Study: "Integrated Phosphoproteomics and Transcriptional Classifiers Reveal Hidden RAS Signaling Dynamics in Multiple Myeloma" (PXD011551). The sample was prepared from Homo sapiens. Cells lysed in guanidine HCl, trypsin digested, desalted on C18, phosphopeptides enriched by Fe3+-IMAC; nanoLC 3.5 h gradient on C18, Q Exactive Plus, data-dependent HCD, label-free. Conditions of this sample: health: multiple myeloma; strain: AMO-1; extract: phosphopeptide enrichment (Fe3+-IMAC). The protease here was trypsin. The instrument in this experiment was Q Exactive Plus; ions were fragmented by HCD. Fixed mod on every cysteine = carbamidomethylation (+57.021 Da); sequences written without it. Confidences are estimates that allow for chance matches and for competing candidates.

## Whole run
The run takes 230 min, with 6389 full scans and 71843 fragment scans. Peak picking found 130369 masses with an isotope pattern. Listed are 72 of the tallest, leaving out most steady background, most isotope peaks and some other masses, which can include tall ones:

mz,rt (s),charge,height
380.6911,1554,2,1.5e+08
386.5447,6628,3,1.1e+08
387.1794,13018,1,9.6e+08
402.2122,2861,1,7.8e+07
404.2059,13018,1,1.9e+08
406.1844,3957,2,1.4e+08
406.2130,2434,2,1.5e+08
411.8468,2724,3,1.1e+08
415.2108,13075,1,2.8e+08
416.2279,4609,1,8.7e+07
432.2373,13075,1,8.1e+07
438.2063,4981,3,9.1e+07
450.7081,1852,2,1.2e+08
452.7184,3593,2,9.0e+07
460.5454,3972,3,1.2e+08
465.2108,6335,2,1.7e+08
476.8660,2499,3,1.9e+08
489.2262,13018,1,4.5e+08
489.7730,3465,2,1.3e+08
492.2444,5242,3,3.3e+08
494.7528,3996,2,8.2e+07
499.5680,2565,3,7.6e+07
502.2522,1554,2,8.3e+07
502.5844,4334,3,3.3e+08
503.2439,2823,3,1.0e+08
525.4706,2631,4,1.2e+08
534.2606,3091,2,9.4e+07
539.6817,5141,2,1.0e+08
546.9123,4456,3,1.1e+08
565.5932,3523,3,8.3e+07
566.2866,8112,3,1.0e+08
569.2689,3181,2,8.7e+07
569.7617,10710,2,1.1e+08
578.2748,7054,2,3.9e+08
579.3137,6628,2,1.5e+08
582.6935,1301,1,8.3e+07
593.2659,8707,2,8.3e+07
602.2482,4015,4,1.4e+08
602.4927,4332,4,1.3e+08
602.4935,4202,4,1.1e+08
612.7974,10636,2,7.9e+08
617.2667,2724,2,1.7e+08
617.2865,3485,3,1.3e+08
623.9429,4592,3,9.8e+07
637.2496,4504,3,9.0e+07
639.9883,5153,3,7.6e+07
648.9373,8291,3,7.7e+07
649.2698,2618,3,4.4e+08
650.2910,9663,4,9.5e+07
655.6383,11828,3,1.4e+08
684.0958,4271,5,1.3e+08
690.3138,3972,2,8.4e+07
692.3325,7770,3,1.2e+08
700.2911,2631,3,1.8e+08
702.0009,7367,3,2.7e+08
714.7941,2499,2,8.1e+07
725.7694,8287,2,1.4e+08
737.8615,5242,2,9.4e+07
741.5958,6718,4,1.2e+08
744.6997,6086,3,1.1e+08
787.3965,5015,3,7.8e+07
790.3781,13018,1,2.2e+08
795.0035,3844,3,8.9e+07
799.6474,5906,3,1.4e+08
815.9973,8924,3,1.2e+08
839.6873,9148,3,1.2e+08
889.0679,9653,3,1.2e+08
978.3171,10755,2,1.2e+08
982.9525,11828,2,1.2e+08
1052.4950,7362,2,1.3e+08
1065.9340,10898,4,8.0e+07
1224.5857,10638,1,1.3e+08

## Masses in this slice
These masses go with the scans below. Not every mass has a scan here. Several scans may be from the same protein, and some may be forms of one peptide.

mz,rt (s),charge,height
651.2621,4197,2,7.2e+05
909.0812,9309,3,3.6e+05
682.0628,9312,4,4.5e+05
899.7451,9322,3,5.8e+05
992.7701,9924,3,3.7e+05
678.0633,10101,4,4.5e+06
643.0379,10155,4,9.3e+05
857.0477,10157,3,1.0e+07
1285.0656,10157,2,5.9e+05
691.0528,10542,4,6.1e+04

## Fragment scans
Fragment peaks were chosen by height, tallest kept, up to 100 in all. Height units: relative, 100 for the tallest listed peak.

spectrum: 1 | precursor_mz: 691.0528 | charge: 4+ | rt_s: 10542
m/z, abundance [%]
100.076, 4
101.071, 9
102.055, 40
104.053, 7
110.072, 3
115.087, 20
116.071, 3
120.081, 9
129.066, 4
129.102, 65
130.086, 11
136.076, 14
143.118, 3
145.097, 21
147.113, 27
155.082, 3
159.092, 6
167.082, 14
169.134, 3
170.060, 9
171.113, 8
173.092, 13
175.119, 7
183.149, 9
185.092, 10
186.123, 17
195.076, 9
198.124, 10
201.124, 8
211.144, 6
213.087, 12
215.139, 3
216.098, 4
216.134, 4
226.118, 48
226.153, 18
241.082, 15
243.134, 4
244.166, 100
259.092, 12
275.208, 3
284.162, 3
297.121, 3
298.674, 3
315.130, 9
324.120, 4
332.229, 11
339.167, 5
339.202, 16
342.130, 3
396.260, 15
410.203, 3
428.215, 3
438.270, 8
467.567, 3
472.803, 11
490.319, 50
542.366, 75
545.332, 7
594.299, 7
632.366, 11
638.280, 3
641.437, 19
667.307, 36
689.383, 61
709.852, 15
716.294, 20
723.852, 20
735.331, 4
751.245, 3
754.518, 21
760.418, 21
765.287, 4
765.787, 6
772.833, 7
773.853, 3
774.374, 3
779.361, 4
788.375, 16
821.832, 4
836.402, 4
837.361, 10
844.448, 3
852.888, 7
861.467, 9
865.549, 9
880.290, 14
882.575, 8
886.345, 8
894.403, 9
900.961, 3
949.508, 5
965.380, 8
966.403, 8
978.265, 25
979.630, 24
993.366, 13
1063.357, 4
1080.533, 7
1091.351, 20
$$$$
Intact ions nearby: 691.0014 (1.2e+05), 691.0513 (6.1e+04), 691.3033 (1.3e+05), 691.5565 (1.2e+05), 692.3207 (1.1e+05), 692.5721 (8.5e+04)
Assigned peaks:
m/z 147.11: y1 +K
m/z 244.17: y2 +P
m/z 545.33: y5 +TSI
m/z 632.37: y6 +S
m/z 689.38: y7 +G
m/z 760.42: y8 +A
m/z 861.47: y9 +T
m/z 216.13: b2 +KS
m/z 836.40: b7
m/z 949.51: b8 +L
m/z 1080.53: b9 +M
m/z 765.29: b12 2+ +S[+79.9663]S[+79.9663]D
m/z 821.83: b13 2+ +L
m/z 886.35: b14 2+ +E
m/z 129.10: y1-H2O
m/z 130.09: y1-NH3
m/z 226.15: y2-H2O
m/z 844.45: y9-NH3
m/z 198.12: b2-H2O
m/z 410.20: b7-NH3 2+
m/z 716.29: b12-H3PO4 2+
m/z 772.83: b13-H3PO4 2+
m/z 837.36: b14-H3PO4 2+
m/z 216.10: internal AGS
m/z 102.06: imm. E
m/z 104.05: imm. M
m/z 120.08: imm. F
m/z 765.79: b12 2+ M+1
Ranked matches:
  KSFSKEELMS[+79.9663]S[+79.9663]DLEETAGSTSIPK (0.98)
Source protein: Nucleolar protein 56 (NOP56, O00567)

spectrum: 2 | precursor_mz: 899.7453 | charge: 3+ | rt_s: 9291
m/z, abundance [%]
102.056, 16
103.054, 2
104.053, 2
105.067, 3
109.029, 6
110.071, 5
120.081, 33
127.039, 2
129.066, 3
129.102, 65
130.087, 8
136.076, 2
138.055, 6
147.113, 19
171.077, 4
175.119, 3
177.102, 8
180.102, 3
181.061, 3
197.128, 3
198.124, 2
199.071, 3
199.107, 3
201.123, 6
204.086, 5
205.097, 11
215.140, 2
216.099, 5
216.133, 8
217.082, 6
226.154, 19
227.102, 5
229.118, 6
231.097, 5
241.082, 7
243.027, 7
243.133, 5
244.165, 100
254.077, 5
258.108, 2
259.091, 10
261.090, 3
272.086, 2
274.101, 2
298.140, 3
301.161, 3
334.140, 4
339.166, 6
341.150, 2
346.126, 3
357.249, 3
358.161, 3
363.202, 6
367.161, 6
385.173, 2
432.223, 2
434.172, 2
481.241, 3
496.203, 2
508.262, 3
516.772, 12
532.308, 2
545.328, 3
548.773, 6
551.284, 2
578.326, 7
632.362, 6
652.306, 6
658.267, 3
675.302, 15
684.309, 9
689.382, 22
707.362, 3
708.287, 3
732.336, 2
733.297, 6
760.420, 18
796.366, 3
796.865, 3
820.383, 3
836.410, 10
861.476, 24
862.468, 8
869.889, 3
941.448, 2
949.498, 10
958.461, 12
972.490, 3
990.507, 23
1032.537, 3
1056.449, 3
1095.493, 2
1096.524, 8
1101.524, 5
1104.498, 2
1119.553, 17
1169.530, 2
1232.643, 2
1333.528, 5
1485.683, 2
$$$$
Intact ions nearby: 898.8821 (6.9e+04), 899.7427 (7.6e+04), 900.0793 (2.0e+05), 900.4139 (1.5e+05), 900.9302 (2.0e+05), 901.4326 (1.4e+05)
Relative to scan 1, the neutral mass is about 63.97 Da lighter. Shared peaks include scan 1's b8, y1, y2, y5, y6, y7, y8 and y9. Shifted by that mass, divided by the ion's charge: scan 1's b12 2+ to 733.30.
Assigned peaks:
m/z 147.11: y1 +K
m/z 244.17: y2 +P
m/z 357.25: y3 +I
m/z 545.33: y5 +TS
m/z 632.36: y6 +S
m/z 689.38: y7 +G
m/z 760.42: y8 +A
m/z 861.48: y9 +T
m/z 990.51: y10 +E
m/z 1119.55: y11 +E
m/z 1232.64: y12 +L
m/z 216.13: b2 +KS
m/z 363.20: b3 +F
m/z 578.33: b5 +SK
m/z 836.41: b7 +EE
m/z 949.50: b8 +L
m/z 1096.52: b9 +M[+15.9949]
m/z 548.77: b9 2+
m/z 733.30: b12 2+ +S[+79.9663]SD
m/z 129.10: y1-H2O
m/z 130.09: y1-NH3
m/z 226.15: y2-H2O
m/z 972.49: y10-H2O
m/z 198.12: b2-H2O
m/z 199.11: b2-NH3
m/z 432.22: b4-H2O
m/z 1032.54: b9-CH4SO
m/z 1333.53: b11-NH3
m/z 684.31: b12-H3PO4 2+
m/z 869.89: b15-H3PO4 2+
m/z 129.07: internal AG
m/z 201.12: internal SI
m/z 215.14: internal EL-CO
m/z 216.10: internal AGS
m/z 229.12: internal DL
m/z 231.10: internal ET
m/z 241.08: internal EE-H2O
m/z 243.13: internal EL
m/z 259.09: internal EE
m/z 358.16: internal DLE
m/z 102.06: imm. E
m/z 104.05: imm. M
m/z 120.08: imm. F
Ranked matches:
  KSFSKEELM[+15.9949]S[+79.9663]SDLEETAGSTSIPK (0.50)
  KSFSKEELM[+15.9949]SS[+79.9663]DLEETAGSTSIPK (0.50)
Source protein: Nucleolar protein 56 (NOP56, O00567)

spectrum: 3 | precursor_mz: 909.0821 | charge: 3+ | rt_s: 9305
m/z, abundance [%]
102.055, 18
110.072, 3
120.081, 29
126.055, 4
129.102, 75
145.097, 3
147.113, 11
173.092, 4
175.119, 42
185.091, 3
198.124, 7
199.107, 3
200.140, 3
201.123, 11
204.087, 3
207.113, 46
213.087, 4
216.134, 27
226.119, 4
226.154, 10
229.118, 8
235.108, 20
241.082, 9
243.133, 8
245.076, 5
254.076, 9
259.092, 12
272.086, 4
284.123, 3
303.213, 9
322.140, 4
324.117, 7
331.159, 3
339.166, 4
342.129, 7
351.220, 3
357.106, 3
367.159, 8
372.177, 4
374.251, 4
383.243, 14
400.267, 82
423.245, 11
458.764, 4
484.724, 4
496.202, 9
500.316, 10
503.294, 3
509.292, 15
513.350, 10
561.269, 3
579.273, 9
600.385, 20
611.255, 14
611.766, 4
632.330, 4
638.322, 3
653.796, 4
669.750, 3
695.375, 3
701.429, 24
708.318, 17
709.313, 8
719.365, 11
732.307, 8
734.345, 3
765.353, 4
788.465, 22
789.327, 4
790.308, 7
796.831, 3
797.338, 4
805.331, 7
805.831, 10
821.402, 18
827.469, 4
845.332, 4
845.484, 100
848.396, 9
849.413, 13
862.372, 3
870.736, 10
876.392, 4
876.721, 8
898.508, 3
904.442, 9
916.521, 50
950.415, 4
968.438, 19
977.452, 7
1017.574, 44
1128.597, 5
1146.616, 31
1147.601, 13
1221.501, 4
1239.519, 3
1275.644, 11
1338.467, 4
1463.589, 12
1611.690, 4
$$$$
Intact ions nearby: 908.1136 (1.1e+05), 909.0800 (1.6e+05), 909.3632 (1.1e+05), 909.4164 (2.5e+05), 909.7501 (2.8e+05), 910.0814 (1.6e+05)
Assigned peaks:
m/z 175.12: y1 +R
m/z 303.21: y2 +K
m/z 400.27: y3 +P
m/z 513.35: y4 +I
m/z 600.39: y5 +S
m/z 701.43: y6 +T
m/z 351.22: y6 2+
m/z 788.47: y7 +S
m/z 845.48: y8 +G
m/z 423.25: y8 2+
m/z 916.52: y9 +A
m/z 458.76: y9 2+
m/z 1017.57: y10 +T
m/z 509.29: y10 2+
m/z 1146.62: y11 +E
m/z 1275.64: y12 +E
m/z 638.32: y12 2+
m/z 235.11: b2 +SF
m/z 322.14: b3 +S
m/z 579.27: b5 +KE
m/z 708.32: b6 +E
m/z 821.40: b7 +L
m/z 968.44: b8 +M[+15.9949]
m/z 484.72: b8 2+
m/z 790.31: b13 2+
m/z 383.24: y3-NH3
m/z 827.47: y8-H2O
m/z 898.51: y9-H2O
m/z 1128.60: y11-H2O
m/z 561.27: b5-H2O
m/z 904.44: b8-CH4SO
m/z 950.42: b8-H2O
m/z 1239.52: b11-H3PO4
m/z 207.11: a2
m/z 145.10: internal TA-CO
m/z 173.09: internal TA
m/z 198.12: internal SK-H2O
m/z 201.12: internal SI
m/z 216.13: internal SK
m/z 226.15: internal PK
m/z 229.12: internal DL
m/z 241.08: internal EE-H2O
m/z 243.13: internal EL
m/z 259.09: internal EE
m/z 372.18: internal EEL
m/z 102.06: imm. E
m/z 120.08: imm. F
Ranked matches:
  SFSKEELM[+15.9949]SS[+79.9663]DLEETAGSTSIPKR (0.55)
  SFSKEELM[+15.9949]S[+79.9663]SDLEETAGSTSIPKR (0.45)
Source protein: Nucleolar protein 56 (NOP56, O00567)

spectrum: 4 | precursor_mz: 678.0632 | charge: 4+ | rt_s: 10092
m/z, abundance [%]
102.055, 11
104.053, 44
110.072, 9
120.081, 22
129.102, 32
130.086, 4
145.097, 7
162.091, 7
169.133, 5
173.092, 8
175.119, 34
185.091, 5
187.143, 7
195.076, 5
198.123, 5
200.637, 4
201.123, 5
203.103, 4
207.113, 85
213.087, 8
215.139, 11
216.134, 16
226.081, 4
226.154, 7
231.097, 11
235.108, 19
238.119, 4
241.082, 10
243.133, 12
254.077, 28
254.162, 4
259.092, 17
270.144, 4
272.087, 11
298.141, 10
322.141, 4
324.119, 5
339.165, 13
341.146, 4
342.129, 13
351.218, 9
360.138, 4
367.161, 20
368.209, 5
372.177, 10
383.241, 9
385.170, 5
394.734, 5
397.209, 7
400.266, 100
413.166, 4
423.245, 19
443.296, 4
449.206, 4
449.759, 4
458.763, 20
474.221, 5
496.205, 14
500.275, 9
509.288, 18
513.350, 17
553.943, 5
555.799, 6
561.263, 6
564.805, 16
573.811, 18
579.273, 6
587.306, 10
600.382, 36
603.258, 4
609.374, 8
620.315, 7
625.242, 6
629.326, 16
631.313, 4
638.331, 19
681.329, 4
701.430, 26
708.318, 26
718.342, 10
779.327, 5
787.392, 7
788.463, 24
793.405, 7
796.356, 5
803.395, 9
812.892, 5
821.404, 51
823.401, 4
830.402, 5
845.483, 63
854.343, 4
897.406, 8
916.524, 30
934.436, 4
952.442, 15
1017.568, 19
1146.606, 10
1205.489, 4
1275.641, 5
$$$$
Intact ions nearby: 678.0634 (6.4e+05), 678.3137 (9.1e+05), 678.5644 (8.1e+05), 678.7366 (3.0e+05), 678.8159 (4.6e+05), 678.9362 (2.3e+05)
Assigned peaks:
m/z 175.12: y1 +R
m/z 400.27: y3 +PK
m/z 200.64: y3 2+
m/z 513.35: y4 +I
m/z 600.38: y5 +S
m/z 701.43: y6 +T
m/z 351.22: y6 2+
m/z 788.46: y7 +S
m/z 394.73: y7 2+
m/z 845.48: y8 +G
m/z 423.25: y8 2+
m/z 916.52: y9 +A
m/z 458.76: y9 2+
m/z 1017.57: y10 +T
m/z 509.29: y10 2+
m/z 1146.61: y11 +E
m/z 573.81: y11 2+
m/z 1275.64: y12 +E
m/z 638.33: y12 2+
m/z 235.11: b2 +SF
m/z 322.14: b3 +S
m/z 579.27: b5 +KE
m/z 708.32: b6 +E
m/z 821.40: b7 +L
m/z 952.44: b8 +M
m/z 383.24: y3-NH3
m/z 449.76: y9-H2O 2+
m/z 564.81: y11-H2O 2+
m/z 629.33: y12-H2O 2+
m/z 561.26: b5-H2O
m/z 803.40: b7-H2O
m/z 934.44: b8-H2O
m/z 207.11: a2
m/z 793.41: a7
m/z 145.10: internal TA-CO
m/z 173.09: internal TA
m/z 198.12: internal SK-H2O
m/z 201.12: internal SI
m/z 203.10: internal ET-CO
m/z 213.09: internal ET-H2O
m/z 215.14: internal EL-CO
m/z 216.13: internal SK
m/z 226.15: internal PK
m/z 231.10: internal ET
m/z 241.08: internal EE-H2O
m/z 243.13: internal EL
m/z 259.09: internal EE
m/z 342.13: internal EET-H2O
m/z 360.14: internal EET
m/z 372.18: internal EEL
m/z 474.22: internal SKEE
m/z 500.28: internal KEEL
m/z 102.06: imm. E
m/z 104.05: imm. M
m/z 120.08: imm. F
Ranked matches:
  SFSKEELMSS[+79.9663]DLEETAGSTSIPKR (0.65)
  SFSKEELMS[+79.9663]SDLEETAGSTSIPKR (0.35)
Source protein: Nucleolar protein 56 (NOP56, O00567)

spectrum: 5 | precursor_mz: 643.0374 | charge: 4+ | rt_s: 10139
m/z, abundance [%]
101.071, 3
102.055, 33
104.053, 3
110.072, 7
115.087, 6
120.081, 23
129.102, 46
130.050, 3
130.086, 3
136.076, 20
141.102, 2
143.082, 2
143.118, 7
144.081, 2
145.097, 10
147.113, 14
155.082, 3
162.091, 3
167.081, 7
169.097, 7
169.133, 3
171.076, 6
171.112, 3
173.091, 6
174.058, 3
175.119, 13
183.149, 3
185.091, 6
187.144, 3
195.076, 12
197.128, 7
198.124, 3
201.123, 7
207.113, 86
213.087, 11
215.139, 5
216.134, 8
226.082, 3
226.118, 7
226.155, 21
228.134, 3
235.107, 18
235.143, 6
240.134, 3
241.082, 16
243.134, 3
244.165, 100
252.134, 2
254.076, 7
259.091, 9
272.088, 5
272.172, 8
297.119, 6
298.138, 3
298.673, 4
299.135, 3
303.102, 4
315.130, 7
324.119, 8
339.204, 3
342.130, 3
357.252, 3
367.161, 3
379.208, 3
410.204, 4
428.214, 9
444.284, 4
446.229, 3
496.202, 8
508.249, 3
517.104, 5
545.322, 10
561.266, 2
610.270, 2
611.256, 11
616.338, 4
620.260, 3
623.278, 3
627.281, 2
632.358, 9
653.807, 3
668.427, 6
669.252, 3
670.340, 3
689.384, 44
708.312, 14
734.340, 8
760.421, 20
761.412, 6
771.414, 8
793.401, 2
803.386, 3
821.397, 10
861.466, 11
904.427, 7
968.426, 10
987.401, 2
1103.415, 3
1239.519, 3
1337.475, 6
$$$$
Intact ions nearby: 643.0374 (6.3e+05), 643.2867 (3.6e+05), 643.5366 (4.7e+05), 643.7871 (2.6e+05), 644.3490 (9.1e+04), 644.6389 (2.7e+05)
Compared with scan 1, this peptide measures about 192.06 Da lighter. The peaks in common include scan 1's y1, y2, y5, y6, y7, y8 and y9. Shifted by that mass, divided by the ion's charge: that scan's b12 2+ to 669.25 (b11 2+ here).
Assigned peaks:
m/z 147.11: y1 +K
m/z 244.17: y2 +P
m/z 357.25: y3 +I
m/z 444.28: y4 +S
m/z 545.32: y5 +T
m/z 632.36: y6 +S
m/z 689.38: y7 +G
m/z 760.42: y8 +A
m/z 861.47: y9 +T
m/z 235.11: b2 +SF
m/z 708.31: b6
m/z 821.40: b7 +L
m/z 968.43: b8 +M[+15.9949]
m/z 1337.48: b11 +S[+79.9663]SD
m/z 669.25: b11 2+
m/z 129.10: y1-H2O
m/z 130.09: y1-NH3
m/z 226.16: y2-H2O
m/z 987.40: y18-NH3 2+
m/z 561.27: b5-H2O
m/z 803.39: b7-H2O
m/z 1239.52: b11-H3PO4
m/z 620.26: b11-H3PO4 2+
m/z 207.11: a2
m/z 145.10: internal TA-CO
m/z 155.08: internal TA-H2O
m/z 173.09: internal TA
m/z 198.12: internal SK-H2O
m/z 201.12: internal SI
m/z 215.14: internal EL-CO
m/z 216.13: internal SK
m/z 241.08: internal EE-H2O
m/z 243.13: internal EL
m/z 259.09: internal EE
m/z 102.06: imm. E
m/z 104.05: imm. M
m/z 120.08: imm. F
Ranked matches:
  SFSKEELM[+15.9949]S[+79.9663]SDLEETAGSTSIPK (0.55)
  SFSKEELM[+15.9949]SS[+79.9663]DLEETAGSTSIPK (0.40)
Source protein: Nucleolar protein 56 (NOP56, O00567)

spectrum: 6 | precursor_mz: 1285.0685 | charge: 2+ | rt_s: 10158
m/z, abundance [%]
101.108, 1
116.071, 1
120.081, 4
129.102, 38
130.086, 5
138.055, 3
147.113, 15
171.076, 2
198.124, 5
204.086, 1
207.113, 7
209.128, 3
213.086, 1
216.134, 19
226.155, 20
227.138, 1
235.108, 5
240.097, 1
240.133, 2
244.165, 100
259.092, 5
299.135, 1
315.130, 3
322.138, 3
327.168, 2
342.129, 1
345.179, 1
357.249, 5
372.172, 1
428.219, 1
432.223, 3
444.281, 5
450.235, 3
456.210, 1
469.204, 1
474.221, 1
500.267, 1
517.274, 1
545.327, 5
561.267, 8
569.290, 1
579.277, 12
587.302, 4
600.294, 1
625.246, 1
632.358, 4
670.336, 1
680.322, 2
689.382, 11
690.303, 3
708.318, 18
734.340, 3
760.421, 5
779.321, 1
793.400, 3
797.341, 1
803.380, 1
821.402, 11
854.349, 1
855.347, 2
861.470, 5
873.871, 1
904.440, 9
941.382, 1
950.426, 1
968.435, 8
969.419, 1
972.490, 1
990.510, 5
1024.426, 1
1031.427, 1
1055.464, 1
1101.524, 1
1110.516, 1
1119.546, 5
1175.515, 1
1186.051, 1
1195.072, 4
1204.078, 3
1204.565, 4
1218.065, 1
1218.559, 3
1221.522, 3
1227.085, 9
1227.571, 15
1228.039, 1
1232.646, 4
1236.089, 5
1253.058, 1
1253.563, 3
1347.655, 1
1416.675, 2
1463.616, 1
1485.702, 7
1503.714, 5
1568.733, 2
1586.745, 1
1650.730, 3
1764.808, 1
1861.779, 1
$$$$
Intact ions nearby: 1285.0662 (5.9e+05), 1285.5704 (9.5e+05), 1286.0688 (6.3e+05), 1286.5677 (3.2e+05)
Against scan 1, the neutral mass is about 192.06 Da lighter. Recurring here: scan 1's y1, y2, y5, y6, y7, y8 and y9.
Assigned peaks:
m/z 147.11: y1 +K
m/z 244.17: y2 +P
m/z 357.25: y3 +I
m/z 444.28: y4 +S
m/z 545.33: y5 +T
m/z 632.36: y6 +S
m/z 689.38: y7 +G
m/z 760.42: y8 +A
m/z 861.47: y9 +T
m/z 990.51: y10 +E
m/z 1119.55: y11 +E
m/z 1232.65: y12 +L
m/z 1347.66: y13 +D
m/z 235.11: b2 +SF
m/z 322.14: b3 +S
m/z 450.24: b4 +K
m/z 579.28: b5 +E
m/z 708.32: b6 +E
m/z 821.40: b7 +L
m/z 968.44: b8 +M[+15.9949]
m/z 1055.46: b9 +S
m/z 129.10: y1-H2O
m/z 130.09: y1-NH3
m/z 226.16: y2-H2O
m/z 227.14: y2-NH3
m/z 972.49: y10-H2O
m/z 1101.52: y11-H2O
m/z 1416.68: y14-H3PO4
m/z 1503.71: y15-H3PO4
m/z 1650.73: y16-H3PO4
m/z 432.22: b4-H2O
m/z 561.27: b5-H2O
m/z 690.30: b6-H2O
m/z 803.38: b7-H2O
m/z 904.44: b8-CH4SO
m/z 950.43: b8-H2O
m/z 207.11: a2
m/z 680.32: a6
m/z 1236.09: precursor-H3PO4 2+
m/z 1253.06: precursor-CH4SO 2+
m/z 198.12: internal SK-H2O
m/z 216.13: internal SK
m/z 259.09: internal EE
m/z 327.17: internal SKE-H2O
m/z 345.18: internal SKE
m/z 474.22: internal SKEE
m/z 500.27: internal KEEL
m/z 101.11: imm. K
m/z 120.08: imm. F
m/z 1253.56: precursor-CH4SO 2+ M+1
Ranked matches:
  SFSKEELM[+15.9949]SS[+79.9663]DLEETAGSTSIPK (0.95)
Source protein: Nucleolar protein 56 (NOP56, O00567)

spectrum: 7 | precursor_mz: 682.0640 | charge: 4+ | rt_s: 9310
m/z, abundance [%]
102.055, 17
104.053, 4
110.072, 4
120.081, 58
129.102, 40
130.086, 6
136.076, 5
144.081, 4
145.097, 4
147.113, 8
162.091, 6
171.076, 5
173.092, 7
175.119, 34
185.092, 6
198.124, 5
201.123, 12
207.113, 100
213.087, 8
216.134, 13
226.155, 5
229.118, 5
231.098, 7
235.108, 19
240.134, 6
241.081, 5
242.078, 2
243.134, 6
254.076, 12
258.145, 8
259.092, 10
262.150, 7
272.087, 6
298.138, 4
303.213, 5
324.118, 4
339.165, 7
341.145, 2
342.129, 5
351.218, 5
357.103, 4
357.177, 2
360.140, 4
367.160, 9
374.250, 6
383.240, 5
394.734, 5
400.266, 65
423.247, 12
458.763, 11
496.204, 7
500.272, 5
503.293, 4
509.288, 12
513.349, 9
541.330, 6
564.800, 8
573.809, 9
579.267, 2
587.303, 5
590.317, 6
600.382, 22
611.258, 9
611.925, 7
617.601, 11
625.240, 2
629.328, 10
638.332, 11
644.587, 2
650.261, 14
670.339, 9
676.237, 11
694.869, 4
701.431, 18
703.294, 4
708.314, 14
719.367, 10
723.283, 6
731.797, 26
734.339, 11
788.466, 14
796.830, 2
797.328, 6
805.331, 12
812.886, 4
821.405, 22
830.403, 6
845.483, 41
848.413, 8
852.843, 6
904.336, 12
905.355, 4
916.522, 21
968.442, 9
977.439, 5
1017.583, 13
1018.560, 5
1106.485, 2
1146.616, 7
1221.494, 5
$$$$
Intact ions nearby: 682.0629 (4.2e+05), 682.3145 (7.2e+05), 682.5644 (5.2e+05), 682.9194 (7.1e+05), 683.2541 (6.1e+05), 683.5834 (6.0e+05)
Against scan 6, this peptide measures about 156.10 Da heavier. Shared peaks include that scan's b2, b6, b7 and b8. Shifted by that mass: that scan's y1 to 303.21 (y2 here), y2 to 400.27 (y3 here), y3 to 513.35 (y4 here), y4 to 600.38 (y5 here), y5 to 701.43 (y6 here).
Assigned peaks:
m/z 175.12: y1 +R
m/z 303.21: y2 +K
m/z 400.27: y3 +P
m/z 513.35: y4 +I
m/z 600.38: y5 +S
m/z 701.43: y6 +T
m/z 351.22: y6 2+
m/z 788.47: y7 +S
m/z 394.73: y7 2+
m/z 845.48: y8 +G
m/z 423.25: y8 2+
m/z 916.52: y9 +A
m/z 458.76: y9 2+
m/z 509.29: y10 2+ +T
m/z 1146.62: y11 +E
m/z 573.81: y11 2+
m/z 638.33: y12 2+ +E
m/z 694.87: y13 2+ +L
m/z 235.11: b2 +SF
m/z 708.31: b6
m/z 821.41: b7 +L
m/z 968.44: b8 +M[+15.9949]
m/z 905.36: b15 2+
m/z 383.24: y3-NH3
m/z 564.80: y11-H2O 2+
m/z 629.33: y12-H2O 2+
m/z 830.40: y16-H3PO4 2+
m/z 207.11: a2
m/z 145.10: internal TA-CO
m/z 173.09: internal TA
m/z 198.12: internal SK-H2O
m/z 201.12: internal SI
m/z 213.09: internal ET-H2O
m/z 216.13: internal SK
m/z 226.16: internal PK
m/z 229.12: internal DL
m/z 231.10: internal ET
m/z 240.13: internal KE-H2O
m/z 241.08: internal EE-H2O
m/z 243.13: internal EL
m/z 258.15: internal KE
m/z 259.09: internal EE
m/z 342.13: internal EET-H2O
m/z 360.14: internal EET
m/z 500.27: internal KEEL
m/z 102.06: imm. E
m/z 104.05: imm. M
m/z 120.08: imm. F
Ranked matches:
  SFSKEELM[+15.9949]S[+79.9663]SDLEETAGSTSIPKR (0.55)
  SFSKEELM[+15.9949]SS[+79.9663]DLEETAGSTSIPKR (0.45)
Source protein: Nucleolar protein 56 (NOP56, O00567)

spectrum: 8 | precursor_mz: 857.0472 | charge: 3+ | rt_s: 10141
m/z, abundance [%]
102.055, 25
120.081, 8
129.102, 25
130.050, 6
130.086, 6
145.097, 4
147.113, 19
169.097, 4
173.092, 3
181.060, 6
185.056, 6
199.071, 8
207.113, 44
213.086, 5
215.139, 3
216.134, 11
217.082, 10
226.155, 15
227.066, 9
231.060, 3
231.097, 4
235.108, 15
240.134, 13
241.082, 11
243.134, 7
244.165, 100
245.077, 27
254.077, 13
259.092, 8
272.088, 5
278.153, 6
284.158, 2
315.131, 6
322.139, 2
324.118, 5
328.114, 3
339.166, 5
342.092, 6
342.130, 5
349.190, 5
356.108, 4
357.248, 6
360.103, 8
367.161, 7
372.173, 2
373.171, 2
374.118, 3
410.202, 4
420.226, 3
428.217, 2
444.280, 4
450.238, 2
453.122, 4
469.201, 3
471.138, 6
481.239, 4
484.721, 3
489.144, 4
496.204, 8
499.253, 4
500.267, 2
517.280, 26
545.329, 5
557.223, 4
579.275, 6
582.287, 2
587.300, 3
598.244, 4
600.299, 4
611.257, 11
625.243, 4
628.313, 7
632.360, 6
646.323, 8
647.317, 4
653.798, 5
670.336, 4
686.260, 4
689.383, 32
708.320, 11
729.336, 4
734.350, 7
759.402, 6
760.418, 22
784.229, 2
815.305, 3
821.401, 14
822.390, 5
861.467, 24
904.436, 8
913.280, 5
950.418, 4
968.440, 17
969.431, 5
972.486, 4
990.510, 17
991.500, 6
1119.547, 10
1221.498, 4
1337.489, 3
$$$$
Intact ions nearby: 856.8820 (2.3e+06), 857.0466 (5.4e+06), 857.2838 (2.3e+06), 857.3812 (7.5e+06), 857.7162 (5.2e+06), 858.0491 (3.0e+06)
Same neutral mass as scan 6, in a different charge state and at about the same time. The peaks in common include that scan's y4, y5, y6, y7, y8, y9, y10 and y11.
Assigned peaks:
m/z 147.11: y1 +K
m/z 244.17: y2 +P
m/z 357.25: y3 +I
m/z 444.28: y4 +S
m/z 545.33: y5 +T
m/z 632.36: y6 +S
m/z 689.38: y7 +G
m/z 760.42: y8 +A
m/z 861.47: y9 +T
m/z 990.51: y10 +E
m/z 1119.55: y11 +E
m/z 235.11: b2 +SF
m/z 322.14: b3 +S
m/z 450.24: b4 +K
m/z 579.28: b5 +E
m/z 708.32: b6 +E
m/z 821.40: b7 +L
m/z 968.44: b8 +M[+15.9949]
m/z 484.72: b8 2+
m/z 1337.49: b11 +SS[+79.9663]D
m/z 129.10: y1-H2O
m/z 130.09: y1-NH3
m/z 226.16: y2-H2O
m/z 904.44: b8-CH4SO
m/z 950.42: b8-H2O
m/z 207.11: a2
m/z 145.10: internal TA-CO
m/z 173.09: internal TA
m/z 213.09: internal ET-H2O
m/z 215.14: internal EL-CO
m/z 216.13: internal SK
m/z 231.10: internal ET
m/z 241.08: internal EE-H2O
m/z 243.13: internal EL
m/z 259.09: internal EE
m/z 372.17: internal EEL
m/z 500.27: internal KEEL
m/z 102.06: imm. E
m/z 120.08: imm. F
Ranked matches:
  SFSKEELM[+15.9949]SS[+79.9663]DLEETAGSTSIPK (0.60)
  SFSKEELM[+15.9949]S[+79.9663]SDLEETAGSTSIPK (0.40)
Source protein: Nucleolar protein 56 (NOP56, O00567)

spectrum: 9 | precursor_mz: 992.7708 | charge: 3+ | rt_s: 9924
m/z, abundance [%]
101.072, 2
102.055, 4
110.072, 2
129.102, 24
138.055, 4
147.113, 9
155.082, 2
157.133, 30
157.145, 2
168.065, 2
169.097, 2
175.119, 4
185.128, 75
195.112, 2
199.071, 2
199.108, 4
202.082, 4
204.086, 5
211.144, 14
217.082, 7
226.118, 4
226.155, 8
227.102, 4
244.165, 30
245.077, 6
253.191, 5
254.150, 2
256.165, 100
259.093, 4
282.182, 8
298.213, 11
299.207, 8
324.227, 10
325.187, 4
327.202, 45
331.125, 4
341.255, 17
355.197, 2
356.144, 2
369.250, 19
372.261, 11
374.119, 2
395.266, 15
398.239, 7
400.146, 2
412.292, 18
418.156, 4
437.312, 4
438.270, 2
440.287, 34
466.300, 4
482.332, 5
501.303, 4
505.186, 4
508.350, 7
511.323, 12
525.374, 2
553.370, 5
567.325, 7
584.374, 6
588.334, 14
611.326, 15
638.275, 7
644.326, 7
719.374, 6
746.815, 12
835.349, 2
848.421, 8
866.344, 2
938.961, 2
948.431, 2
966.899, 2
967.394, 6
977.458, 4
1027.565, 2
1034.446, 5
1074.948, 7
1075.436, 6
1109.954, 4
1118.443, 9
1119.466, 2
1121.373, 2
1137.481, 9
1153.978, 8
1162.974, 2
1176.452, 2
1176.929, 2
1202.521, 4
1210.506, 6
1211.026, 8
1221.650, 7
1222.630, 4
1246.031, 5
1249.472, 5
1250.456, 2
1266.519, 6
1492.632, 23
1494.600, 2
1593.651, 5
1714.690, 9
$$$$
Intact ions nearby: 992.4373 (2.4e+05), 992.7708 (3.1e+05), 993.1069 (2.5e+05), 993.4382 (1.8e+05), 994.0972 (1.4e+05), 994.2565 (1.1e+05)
Assigned peaks:
m/z 147.11: y1 +K
m/z 244.17: y2 +P
m/z 372.26: y3 +K
m/z 501.30: y4 +E
m/z 588.33: y5 +S
m/z 719.37: y6 +M
m/z 848.42: y7 +E
m/z 977.46: y8 +E
m/z 1137.48: y9 +C
m/z 1266.52: y10 +E
m/z 1492.63: y12 +PE
m/z 746.82: y12 2+
m/z 1176.45: y20 2+
m/z 185.13: b2 +LA
m/z 256.17: b3 +A
m/z 369.25: b4 +L
m/z 440.29: b5 +A
m/z 553.37: b6 +L
m/z 129.10: y1-H2O
m/z 226.16: y2-H2O
m/z 1162.97: y21-H3PO4 2+
m/z 157.13: a2
m/z 341.26: a4
m/z 412.29: a5
m/z 525.37: a6
m/z 199.07: internal SE-H2O
m/z 199.11: internal TP
m/z 202.08: internal NS
m/z 217.08: internal SE
m/z 227.10: internal PE
m/z 259.09: internal EE
m/z 298.21: internal LAL
m/z 327.20: internal AALA
m/z 331.13: internal SEN
m/z 355.20: internal EKP
m/z 356.14: internal PEE
m/z 418.16: internal SENS
m/z 102.06: imm. E
Ranked matches:
  LAALALAS[+79.9663]SENSSSTPEECEEMSEKPK selected as M+1 (0.20)
  LAALALASSENS[+79.9663]SSTPEECEEMSEKPK selected as M+1 (0.20)
  LAALALASSENSSS[+79.9663]TPEECEEMSEKPK selected as M+1 (0.15)
  LAALALASSENSSST[+79.9663]PEECEEMSEKPK selected as M+1 (0.15)
Source protein: Nucleolar protein 56 (NOP56, O00567), if the peptide is right

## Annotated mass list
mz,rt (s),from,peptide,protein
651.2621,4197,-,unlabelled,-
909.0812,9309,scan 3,SFSKEELM[+15.9949]SS[+79.9663]DLEETAGSTSIPKR (site uncertain),NOP56
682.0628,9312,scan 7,SFSKEELM[+15.9949]S[+79.9663]SDLEETAGSTSIPKR (site uncertain),NOP56
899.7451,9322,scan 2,KSFSKEELM[+15.9949]S[+79.9663]SDLEETAGSTSIPK (site uncertain),NOP56
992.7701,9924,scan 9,LAALALAS[+79.9663]SENSSSTPEECEEMSEKPK selected as M+1 (only a guess),"NOP56, if the peptide is right"
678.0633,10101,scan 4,SFSKEELMSS[+79.9663]DLEETAGSTSIPKR (site uncertain),NOP56
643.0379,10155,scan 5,SFSKEELM[+15.9949]S[+79.9663]SDLEETAGSTSIPK (site uncertain),NOP56
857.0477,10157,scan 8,SFSKEELM[+15.9949]SS[+79.9663]DLEETAGSTSIPK (site uncertain),NOP56
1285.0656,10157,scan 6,SFSKEELM[+15.9949]SS[+79.9663]DLEETAGSTSIPK,NOP56
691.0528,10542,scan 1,KSFSKEELMS[+79.9663]S[+79.9663]DLEETAGSTSIPK,NOP56

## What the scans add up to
- Scans 1, 2, 3, 4, 5, 6, 7 and 8: 3 peptides of Nucleolar protein 56 (NOP56, O00567). These scans cover residues 510-534 of its 594 residues. Scan 9 may belong here too.